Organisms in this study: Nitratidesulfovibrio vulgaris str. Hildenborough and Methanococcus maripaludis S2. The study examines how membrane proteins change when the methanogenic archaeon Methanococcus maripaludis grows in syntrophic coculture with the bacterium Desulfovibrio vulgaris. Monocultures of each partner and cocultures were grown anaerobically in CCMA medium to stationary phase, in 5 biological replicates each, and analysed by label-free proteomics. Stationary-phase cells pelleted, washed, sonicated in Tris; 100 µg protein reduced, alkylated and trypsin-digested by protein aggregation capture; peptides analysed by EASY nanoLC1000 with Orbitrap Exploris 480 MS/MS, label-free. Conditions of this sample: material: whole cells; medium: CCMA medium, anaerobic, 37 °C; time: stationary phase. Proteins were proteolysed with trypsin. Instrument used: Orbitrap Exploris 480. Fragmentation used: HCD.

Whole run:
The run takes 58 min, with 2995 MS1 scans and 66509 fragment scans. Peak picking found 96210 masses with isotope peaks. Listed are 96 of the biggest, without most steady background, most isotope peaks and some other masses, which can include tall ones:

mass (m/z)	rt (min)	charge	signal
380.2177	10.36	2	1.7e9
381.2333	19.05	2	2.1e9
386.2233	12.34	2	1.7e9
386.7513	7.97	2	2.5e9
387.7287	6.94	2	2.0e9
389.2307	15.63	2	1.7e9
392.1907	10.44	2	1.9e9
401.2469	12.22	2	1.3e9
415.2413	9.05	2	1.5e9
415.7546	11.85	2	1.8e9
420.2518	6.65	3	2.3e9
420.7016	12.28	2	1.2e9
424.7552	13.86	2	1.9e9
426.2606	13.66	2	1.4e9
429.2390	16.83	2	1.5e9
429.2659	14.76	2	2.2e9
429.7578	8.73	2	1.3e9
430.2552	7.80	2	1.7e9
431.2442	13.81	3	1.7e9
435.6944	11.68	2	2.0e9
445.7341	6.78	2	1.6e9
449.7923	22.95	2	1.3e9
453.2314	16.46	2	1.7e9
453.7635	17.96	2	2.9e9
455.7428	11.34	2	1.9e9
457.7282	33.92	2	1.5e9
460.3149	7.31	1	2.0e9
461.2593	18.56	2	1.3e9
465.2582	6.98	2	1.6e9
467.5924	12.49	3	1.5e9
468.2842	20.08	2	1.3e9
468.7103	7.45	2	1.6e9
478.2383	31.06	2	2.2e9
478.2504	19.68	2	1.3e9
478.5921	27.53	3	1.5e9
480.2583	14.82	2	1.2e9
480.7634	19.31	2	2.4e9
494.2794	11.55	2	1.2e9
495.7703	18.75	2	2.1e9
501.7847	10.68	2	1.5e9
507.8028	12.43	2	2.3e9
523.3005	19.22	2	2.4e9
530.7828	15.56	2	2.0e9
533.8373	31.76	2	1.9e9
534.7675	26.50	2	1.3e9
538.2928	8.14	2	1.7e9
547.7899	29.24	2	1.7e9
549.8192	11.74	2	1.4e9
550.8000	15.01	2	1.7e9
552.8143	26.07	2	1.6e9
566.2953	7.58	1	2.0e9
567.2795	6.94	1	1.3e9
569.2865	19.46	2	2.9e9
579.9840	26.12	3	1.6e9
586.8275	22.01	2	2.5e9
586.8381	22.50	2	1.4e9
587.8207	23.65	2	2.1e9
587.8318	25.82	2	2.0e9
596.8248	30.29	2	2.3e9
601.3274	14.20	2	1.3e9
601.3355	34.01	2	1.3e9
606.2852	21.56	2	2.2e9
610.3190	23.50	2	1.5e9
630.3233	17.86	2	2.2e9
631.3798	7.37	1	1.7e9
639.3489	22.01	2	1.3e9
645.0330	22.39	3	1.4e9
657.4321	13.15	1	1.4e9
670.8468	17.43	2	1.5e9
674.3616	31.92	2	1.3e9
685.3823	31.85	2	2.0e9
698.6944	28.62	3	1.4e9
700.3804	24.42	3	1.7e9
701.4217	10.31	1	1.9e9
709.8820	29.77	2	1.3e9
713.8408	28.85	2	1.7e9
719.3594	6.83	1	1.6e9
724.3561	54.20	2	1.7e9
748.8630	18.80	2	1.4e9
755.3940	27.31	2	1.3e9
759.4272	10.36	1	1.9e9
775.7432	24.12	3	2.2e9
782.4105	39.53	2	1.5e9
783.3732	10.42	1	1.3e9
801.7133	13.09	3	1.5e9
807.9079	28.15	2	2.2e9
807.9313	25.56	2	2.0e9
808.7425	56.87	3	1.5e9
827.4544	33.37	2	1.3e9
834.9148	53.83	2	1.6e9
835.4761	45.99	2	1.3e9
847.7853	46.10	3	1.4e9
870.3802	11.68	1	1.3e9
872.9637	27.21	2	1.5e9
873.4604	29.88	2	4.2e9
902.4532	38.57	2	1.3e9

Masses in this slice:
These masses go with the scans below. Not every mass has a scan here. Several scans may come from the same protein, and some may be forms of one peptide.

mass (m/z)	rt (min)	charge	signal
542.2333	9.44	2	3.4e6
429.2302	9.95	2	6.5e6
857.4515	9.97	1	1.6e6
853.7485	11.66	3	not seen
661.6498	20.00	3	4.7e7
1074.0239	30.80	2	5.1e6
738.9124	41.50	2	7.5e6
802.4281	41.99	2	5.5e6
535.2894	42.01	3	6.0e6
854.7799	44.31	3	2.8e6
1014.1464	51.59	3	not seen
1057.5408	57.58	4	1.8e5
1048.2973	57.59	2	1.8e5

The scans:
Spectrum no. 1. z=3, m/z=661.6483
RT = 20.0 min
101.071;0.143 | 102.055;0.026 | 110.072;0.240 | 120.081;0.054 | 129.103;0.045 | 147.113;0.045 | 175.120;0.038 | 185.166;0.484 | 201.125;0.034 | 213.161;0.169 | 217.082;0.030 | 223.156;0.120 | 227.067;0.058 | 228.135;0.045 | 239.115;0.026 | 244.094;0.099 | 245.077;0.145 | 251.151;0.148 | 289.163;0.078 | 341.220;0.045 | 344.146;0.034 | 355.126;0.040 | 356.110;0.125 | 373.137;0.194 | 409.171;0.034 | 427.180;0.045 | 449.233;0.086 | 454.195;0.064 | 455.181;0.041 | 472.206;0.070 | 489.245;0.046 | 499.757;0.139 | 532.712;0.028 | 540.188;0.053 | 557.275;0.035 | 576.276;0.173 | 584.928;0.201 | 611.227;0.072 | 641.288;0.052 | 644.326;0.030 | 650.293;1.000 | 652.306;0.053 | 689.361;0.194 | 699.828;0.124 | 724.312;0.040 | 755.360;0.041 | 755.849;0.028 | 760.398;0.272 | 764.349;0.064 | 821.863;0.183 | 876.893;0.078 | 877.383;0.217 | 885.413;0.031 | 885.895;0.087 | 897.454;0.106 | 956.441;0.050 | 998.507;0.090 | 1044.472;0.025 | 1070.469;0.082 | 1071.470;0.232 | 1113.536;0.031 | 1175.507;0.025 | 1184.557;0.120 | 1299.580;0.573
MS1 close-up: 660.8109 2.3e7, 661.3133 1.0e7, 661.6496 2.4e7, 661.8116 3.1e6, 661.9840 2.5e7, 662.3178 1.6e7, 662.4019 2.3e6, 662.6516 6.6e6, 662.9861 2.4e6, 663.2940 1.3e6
Putative peptide: unknown

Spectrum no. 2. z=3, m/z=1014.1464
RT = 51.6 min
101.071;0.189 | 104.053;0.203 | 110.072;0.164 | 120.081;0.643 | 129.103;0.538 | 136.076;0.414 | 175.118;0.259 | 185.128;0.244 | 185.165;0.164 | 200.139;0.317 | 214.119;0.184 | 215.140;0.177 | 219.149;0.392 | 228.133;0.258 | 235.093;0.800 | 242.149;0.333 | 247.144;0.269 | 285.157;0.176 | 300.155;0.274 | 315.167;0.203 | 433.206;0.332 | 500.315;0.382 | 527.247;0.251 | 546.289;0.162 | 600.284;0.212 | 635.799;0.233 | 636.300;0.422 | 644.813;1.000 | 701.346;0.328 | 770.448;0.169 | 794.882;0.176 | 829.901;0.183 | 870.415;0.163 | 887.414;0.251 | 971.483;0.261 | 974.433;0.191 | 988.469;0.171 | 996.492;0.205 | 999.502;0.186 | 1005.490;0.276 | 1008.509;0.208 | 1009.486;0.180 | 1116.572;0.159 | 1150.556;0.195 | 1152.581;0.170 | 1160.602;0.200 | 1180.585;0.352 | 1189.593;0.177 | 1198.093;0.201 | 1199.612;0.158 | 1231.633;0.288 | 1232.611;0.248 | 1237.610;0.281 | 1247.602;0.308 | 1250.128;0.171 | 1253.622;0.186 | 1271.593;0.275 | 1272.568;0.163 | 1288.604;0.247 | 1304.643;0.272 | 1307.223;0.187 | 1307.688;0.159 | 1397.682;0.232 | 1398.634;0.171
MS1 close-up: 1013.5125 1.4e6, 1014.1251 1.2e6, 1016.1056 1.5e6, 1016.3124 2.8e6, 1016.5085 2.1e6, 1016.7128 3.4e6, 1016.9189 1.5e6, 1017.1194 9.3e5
Putative peptide: QITNSTNQTTQALADAISDATSQMSNITD - 60%
Protein: Major structural pilin EpdE (epdE, Q6LWM4, Methanococcus maripaludis), if the peptide is right
Ion assignments: 101.071 is a1, 104.053 is imm. M, 235.093 is y2, 242.149 is b2, 527.247 is b5-17, 887.414 is b8, 988.469 is b9, 1271.593 is b12-17, 1288.604 is b12

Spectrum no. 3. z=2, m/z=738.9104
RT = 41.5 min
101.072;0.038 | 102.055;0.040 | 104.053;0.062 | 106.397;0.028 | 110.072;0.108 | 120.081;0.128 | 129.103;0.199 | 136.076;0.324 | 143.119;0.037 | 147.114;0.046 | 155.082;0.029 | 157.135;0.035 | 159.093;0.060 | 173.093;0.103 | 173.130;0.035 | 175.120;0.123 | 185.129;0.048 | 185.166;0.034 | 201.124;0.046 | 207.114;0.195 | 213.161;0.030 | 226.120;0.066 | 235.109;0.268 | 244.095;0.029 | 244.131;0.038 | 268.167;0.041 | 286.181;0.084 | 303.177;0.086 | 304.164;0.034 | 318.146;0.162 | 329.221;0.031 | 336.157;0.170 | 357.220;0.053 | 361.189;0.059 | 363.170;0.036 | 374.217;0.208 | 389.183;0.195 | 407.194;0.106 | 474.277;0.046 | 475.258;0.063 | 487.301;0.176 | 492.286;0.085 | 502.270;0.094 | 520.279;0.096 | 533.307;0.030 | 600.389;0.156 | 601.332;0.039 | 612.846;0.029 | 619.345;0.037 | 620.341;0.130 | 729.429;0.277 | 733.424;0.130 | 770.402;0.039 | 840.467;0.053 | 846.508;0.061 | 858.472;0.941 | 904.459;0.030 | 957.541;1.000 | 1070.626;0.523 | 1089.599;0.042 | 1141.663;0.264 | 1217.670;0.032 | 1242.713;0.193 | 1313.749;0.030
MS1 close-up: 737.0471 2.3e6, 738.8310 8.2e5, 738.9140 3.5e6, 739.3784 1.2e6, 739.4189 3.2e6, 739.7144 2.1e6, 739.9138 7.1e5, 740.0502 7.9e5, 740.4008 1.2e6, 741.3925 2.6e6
Putative peptide: YATALVEEILAQR - 99%
Protein: histidine kinase (DVU_0932, Q72DJ7, Nitratidesulfovibrio vulgaris)
Ion assignments: 101.072 is imm. Q, 102.055 is imm. E, 136.076 is imm. Y, 155.082 is internal AT-18, 157.135 is internal AL-28, 173.093 is internal AT, 175.120 is y1, 185.129 is internal AL, 185.166 is internal LV-28, 207.114 is a2, 213.161 is internal LV, 226.120 is internal ATA-18, 235.109 is b2, 244.131 is internal ATA, 303.177 is y2, 318.146 is b3-18, 336.157 is b3, 374.217 is y3, 389.183 is b4-18, 407.194 is b4, 487.301 is y4, 492.286 is a5, 502.270 is b5-18, 520.279 is b5, 600.389 is y5, 601.332 is b6-18, 619.345 is b6, 729.429 is y6, 840.467 is y7-18, 858.472 is y7, 957.541 is y8, 1070.626 is y9, 1141.663 is y10, 1242.713 is y11, 1313.749 is y12

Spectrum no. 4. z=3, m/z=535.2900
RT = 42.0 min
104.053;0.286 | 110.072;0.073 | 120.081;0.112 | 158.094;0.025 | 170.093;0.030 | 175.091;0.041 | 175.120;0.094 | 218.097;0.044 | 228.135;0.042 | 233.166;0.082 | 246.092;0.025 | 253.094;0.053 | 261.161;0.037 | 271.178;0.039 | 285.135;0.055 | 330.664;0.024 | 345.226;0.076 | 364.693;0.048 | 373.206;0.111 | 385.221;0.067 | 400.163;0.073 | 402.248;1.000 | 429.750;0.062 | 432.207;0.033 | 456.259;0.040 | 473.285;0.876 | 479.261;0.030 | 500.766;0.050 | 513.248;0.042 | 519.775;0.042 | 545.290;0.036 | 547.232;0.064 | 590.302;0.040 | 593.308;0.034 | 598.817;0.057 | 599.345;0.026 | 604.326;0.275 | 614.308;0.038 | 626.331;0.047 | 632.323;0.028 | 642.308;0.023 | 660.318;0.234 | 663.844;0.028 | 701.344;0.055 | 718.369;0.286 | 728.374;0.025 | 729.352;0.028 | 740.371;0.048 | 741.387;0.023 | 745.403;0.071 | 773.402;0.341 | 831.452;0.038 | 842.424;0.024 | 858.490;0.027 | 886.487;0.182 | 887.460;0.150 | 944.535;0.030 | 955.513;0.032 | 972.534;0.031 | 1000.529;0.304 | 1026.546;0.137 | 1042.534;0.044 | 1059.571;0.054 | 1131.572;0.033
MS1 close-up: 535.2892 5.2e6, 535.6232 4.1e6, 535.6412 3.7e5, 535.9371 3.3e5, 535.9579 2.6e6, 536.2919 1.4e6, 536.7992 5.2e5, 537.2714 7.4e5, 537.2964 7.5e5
Putative peptide: IFFHDLLNMAGGLR - 99%
Protein: histidine kinase (DVU_0932, Q72DJ7, Nitratidesulfovibrio vulgaris)
Ion assignments: 104.053 is imm. M, 110.072 is imm. H, 120.081 is imm. F, 158.094 is y1-17, 175.120 is y1, 218.097 is internal NM-28, 228.135 is internal LN, 233.166 is a2, 246.092 is internal NM, 253.094 is internal HD, 261.161 is b2, 271.178 is y2-17, 285.135 is internal FH, 330.664 is b5^2, 345.226 is y3, 385.221 is y4-17, 400.163 is internal FHD, 402.248 is y4, 432.207 is internal FFH, 456.259 is y5-17, 473.285 is y5, 479.261 is internal HDLL, 500.766 is b8^2, 513.248 is internal FHDL, 545.290 is b4, 547.232 is internal FFHD, 590.302 is y11-17^2, 598.817 is y11^2, 604.326 is y6, 632.323 is a5, 642.308 is b5-18, 660.318 is b5, 663.844 is y12-17^2, 701.344 is y7-17, 718.369 is y7, 745.403 is a6, 773.402 is b6, 831.452 is y8, 858.490 is a7, 886.487 is b7, 944.535 is y9, 972.534 is a8, 1000.529 is b8, 1042.534 is y10-17, 1059.571 is y10, 1131.572 is b9

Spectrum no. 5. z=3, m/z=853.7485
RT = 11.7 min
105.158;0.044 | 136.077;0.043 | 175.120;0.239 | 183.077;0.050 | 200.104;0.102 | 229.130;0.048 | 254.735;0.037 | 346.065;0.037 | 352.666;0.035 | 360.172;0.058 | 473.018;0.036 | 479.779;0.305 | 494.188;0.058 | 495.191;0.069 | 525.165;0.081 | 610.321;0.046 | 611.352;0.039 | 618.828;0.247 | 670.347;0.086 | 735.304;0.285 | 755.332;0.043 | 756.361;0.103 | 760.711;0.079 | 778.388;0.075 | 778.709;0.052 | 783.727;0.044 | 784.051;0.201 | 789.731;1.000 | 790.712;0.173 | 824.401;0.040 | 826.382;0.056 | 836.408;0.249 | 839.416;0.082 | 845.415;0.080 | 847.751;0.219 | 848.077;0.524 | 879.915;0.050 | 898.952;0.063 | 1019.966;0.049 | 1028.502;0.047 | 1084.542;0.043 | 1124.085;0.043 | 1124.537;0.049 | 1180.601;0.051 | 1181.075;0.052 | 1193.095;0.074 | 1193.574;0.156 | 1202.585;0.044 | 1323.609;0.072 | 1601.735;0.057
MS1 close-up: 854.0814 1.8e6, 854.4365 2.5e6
Putative peptide: unassigned

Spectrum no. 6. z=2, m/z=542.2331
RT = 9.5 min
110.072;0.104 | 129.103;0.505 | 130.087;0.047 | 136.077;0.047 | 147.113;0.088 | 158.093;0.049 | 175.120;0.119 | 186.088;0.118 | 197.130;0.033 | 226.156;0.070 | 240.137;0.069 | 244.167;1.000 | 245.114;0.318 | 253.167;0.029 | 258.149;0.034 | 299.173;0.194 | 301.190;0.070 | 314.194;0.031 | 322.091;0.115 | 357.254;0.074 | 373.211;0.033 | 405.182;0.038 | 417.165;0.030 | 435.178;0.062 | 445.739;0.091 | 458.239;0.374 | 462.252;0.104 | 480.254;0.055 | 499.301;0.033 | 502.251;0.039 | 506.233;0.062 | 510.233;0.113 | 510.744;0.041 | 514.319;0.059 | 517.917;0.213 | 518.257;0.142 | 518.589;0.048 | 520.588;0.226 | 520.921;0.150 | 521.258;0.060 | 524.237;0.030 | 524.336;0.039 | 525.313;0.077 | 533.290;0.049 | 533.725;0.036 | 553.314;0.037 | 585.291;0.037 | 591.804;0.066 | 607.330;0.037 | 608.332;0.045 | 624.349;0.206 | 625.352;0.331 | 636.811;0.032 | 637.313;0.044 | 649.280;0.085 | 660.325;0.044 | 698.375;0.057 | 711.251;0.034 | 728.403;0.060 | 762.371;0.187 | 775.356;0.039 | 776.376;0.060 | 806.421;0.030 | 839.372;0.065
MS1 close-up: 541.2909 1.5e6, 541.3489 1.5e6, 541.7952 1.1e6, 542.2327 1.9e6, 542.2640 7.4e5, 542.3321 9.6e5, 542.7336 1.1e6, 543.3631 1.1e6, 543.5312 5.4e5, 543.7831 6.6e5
Putative peptide: not identified

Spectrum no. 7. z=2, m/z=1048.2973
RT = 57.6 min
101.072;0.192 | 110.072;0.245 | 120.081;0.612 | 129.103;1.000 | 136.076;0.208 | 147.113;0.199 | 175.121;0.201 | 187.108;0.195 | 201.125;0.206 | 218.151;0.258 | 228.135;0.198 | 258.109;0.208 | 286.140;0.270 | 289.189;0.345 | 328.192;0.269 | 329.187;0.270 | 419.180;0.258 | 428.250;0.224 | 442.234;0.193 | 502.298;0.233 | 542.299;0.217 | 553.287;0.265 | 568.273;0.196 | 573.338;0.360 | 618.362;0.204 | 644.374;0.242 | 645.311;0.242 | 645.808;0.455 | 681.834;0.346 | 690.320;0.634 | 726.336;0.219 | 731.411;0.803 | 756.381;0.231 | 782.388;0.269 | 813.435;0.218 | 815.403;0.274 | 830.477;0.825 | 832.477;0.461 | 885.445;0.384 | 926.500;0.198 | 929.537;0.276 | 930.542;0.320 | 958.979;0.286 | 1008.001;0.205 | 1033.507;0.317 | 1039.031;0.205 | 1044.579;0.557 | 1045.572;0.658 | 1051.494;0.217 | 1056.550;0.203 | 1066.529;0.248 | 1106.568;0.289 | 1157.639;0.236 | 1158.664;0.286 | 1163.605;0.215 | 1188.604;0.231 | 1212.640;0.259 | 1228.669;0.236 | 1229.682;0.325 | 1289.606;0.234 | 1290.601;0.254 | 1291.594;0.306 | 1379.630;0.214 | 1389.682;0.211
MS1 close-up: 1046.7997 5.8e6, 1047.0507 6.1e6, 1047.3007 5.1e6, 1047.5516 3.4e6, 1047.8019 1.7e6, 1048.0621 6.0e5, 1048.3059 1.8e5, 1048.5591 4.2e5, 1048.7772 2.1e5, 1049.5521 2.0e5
Putative peptide: no peptide assigned

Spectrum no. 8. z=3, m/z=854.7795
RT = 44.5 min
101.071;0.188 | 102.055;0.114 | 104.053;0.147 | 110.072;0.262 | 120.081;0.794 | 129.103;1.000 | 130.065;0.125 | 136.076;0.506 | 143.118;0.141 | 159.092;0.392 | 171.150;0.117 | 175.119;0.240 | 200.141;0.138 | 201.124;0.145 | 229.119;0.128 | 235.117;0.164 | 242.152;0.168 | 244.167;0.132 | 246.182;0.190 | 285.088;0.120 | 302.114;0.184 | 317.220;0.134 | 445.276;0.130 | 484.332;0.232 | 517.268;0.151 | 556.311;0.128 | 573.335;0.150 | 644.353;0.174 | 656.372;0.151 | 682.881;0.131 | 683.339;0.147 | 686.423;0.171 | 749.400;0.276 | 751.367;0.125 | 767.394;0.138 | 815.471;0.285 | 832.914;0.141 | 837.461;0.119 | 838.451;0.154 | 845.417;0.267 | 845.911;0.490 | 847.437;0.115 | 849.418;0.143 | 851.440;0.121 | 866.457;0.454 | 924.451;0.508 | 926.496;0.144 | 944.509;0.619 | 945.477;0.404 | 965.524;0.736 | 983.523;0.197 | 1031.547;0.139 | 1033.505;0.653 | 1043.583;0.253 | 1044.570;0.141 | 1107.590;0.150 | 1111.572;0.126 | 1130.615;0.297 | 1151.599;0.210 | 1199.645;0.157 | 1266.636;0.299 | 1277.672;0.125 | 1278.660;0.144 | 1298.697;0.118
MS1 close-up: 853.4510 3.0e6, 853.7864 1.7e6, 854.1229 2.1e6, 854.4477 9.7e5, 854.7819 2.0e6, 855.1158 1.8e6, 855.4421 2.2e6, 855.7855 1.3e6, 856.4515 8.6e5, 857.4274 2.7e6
Putative peptide: no reliable match
Some peaks fit a peptide that may have been co-isolated: EPLPPHNVVWDFSVEELQQAKV, charge 3, m/z 854.45; its peaks: 246.182 is y2, 317.220 is y3, 445.276 is y4, 573.335 is y5, 686.423 is y6, 944.509 is y8, 1277.672 is y11

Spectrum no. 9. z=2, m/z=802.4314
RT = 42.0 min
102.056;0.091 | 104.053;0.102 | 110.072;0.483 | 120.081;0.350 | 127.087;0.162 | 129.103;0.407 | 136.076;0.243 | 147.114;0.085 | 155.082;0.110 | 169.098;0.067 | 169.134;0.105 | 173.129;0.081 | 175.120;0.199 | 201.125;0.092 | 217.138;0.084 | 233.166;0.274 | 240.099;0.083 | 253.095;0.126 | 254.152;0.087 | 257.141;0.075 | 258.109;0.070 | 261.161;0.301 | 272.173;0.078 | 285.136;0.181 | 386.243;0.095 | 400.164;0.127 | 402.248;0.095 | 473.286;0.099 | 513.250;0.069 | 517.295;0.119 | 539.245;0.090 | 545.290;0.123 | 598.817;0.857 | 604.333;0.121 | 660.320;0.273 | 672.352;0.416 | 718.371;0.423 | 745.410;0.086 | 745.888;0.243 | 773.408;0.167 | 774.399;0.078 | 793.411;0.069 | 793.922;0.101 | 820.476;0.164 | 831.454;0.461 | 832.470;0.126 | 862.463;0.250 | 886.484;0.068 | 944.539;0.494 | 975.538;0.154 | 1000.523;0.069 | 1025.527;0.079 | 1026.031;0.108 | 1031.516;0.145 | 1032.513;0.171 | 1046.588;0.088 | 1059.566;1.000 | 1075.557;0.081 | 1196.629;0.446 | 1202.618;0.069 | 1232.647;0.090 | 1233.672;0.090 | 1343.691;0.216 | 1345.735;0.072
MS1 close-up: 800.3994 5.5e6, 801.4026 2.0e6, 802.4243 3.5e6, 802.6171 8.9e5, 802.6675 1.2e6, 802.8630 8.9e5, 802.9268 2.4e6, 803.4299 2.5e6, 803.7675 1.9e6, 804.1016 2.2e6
The same neutral mass as scan 4, in a different charge state and at about the same time. Recurring here: that scan's y4, y5, y6, y7, y8, y9, y10 and y11^2.
Putative peptide: IFFHDLLNMAGGLR - 99%
Protein: histidine kinase (DVU_0932, Q72DJ7, Nitratidesulfovibrio vulgaris)
Ion assignments: 104.053 is imm. M, 110.072 is imm. H, 120.081 is imm. F, 175.120 is y1, 233.166 is a2, 253.095 is internal HD, 257.141 is internal FH-28, 261.161 is b2, 285.136 is internal FH, 400.164 is internal FHD, 402.248 is y4, 473.286 is y5, 513.250 is internal FHDL, 517.295 is a4, 545.290 is b4, 598.817 is y11^2, 604.333 is y6, 660.320 is b5, 672.352 is y12^2, 718.371 is y7, 745.410 is a6, 745.888 is y13^2, 773.408 is b6, 793.922 is precursor-17^2, 831.454 is y8, 886.484 is b7, 944.539 is y9, 1000.523 is b8, 1059.566 is y10, 1196.629 is y11, 1202.618 is b10, 1343.691 is y12
Another precursor seems to contribute: EQLDAAIGWALYPR, charge 2, m/z 801.93; its peaks: 258.109 is b2, 272.173 is y2, 862.463 is y7, 1046.588 is y9, 1232.647 is y11, 1345.735 is y12

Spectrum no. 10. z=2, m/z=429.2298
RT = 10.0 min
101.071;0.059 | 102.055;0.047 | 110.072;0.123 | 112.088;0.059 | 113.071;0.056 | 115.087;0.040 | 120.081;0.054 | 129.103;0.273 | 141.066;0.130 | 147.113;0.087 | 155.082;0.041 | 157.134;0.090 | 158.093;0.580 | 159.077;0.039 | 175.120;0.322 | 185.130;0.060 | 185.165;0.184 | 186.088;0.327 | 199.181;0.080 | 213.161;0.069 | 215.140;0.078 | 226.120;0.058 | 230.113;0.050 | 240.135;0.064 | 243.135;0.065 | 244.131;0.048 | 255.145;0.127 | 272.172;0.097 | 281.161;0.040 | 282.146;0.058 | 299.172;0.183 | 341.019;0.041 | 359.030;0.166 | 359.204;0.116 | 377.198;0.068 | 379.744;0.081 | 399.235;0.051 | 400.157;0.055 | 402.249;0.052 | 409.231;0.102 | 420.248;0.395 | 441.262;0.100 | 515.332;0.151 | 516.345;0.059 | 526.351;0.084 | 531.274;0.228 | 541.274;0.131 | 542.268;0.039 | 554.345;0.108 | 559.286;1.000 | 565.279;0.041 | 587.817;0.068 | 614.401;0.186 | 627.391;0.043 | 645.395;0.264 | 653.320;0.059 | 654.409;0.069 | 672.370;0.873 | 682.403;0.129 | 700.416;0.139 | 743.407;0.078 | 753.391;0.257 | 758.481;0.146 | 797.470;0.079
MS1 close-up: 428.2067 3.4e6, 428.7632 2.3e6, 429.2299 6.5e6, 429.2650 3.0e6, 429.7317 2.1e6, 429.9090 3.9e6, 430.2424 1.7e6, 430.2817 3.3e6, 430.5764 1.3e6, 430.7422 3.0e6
Putative peptide: NALEASPR - 99%
Protein: histidine kinase (DVU_0932, Q72DJ7, Nitratidesulfovibrio vulgaris)
Ion assignments: 102.055 is imm. E, 112.088 is imm. R-17, 141.066 is internal AS-18, 157.134 is internal AL-28, 158.093 is a2, 159.077 is internal AS, 175.120 is y1, 185.130 is internal AL, 186.088 is b2, 215.140 is internal LE-28, 243.135 is internal LE, 255.145 is y2-17, 272.172 is y2, 281.161 is b3-18, 282.146 is b3-17, 299.172 is b3, 359.204 is y3, 541.274 is y5-18, 559.286 is y5, 672.370 is y6, 743.407 is y7

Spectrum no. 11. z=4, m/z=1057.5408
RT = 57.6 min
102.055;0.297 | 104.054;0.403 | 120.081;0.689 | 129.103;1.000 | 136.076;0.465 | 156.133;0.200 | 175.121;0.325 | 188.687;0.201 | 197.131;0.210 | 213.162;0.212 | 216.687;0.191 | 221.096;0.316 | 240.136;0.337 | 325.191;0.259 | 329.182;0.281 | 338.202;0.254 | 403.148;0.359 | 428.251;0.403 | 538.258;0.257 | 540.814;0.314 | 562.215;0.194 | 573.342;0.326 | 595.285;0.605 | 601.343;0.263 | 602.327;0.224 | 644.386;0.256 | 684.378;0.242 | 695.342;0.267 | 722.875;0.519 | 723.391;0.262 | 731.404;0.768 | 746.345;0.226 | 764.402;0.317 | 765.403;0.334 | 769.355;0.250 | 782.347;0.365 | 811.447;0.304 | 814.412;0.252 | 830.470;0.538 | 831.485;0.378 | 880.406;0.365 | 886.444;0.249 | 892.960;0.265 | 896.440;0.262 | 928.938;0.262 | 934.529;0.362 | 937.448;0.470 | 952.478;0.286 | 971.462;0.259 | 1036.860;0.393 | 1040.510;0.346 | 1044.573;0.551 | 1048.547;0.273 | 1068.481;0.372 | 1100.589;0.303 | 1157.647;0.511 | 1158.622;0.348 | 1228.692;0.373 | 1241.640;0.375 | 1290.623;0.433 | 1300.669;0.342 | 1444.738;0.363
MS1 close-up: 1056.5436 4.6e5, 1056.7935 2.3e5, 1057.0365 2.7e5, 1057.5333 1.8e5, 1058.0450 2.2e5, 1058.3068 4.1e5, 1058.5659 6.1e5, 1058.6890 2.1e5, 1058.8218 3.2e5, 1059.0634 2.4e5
Putative peptide: none found

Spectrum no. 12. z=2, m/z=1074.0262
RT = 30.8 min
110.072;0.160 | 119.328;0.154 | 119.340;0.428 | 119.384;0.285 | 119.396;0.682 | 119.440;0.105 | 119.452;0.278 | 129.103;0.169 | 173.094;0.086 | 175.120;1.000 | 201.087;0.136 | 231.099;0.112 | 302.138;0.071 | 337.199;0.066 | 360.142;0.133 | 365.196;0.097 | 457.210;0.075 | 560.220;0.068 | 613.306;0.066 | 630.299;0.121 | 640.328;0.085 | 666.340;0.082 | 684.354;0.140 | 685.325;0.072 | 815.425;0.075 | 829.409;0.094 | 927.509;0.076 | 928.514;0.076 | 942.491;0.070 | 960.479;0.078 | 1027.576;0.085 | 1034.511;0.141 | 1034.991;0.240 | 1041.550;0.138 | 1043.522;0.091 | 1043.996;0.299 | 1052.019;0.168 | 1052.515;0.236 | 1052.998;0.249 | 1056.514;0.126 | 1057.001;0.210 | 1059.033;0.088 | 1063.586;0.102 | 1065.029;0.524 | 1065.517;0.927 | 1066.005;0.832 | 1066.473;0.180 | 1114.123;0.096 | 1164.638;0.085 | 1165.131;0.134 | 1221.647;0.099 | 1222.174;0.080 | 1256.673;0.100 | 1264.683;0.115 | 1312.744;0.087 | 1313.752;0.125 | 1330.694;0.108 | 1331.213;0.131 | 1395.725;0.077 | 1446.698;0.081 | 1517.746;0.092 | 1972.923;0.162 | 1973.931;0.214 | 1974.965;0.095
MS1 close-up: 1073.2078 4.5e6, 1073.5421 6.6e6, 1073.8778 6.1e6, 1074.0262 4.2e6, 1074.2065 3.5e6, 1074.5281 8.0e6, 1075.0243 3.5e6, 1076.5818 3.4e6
Putative peptide: no peptide assigned

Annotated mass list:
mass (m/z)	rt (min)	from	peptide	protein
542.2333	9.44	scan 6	no label	-
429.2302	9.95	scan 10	NALEASPR	histidine kinase (Q72DJ7)
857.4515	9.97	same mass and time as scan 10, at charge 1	NALEASPR	histidine kinase (Q72DJ7)
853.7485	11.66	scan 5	no label	-
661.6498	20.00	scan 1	no label	-
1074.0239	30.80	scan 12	no label	-
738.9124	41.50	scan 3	YATALVEEILAQR	histidine kinase (Q72DJ7)
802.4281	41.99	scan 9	IFFHDLLNMAGGLR	histidine kinase (Q72DJ7)
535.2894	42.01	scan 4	IFFHDLLNMAGGLR	histidine kinase (Q72DJ7)
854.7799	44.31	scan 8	no label	-
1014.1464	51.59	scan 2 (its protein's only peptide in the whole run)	QITNSTNQTTQALADAISDATSQMSNITD (uncertain)	epdE, if the peptide is right (rests on one peptide)
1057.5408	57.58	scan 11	no label	-
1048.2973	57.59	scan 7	no label	-

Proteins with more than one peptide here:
- Scans 3, 4, 9 and 10: 3 peptides of histidine kinase (DVU_0932, Q72DJ7, Nitratidesulfovibrio vulgaris). These scans cover residues 169-182, 206-218 and 287-294 of its 391 residues.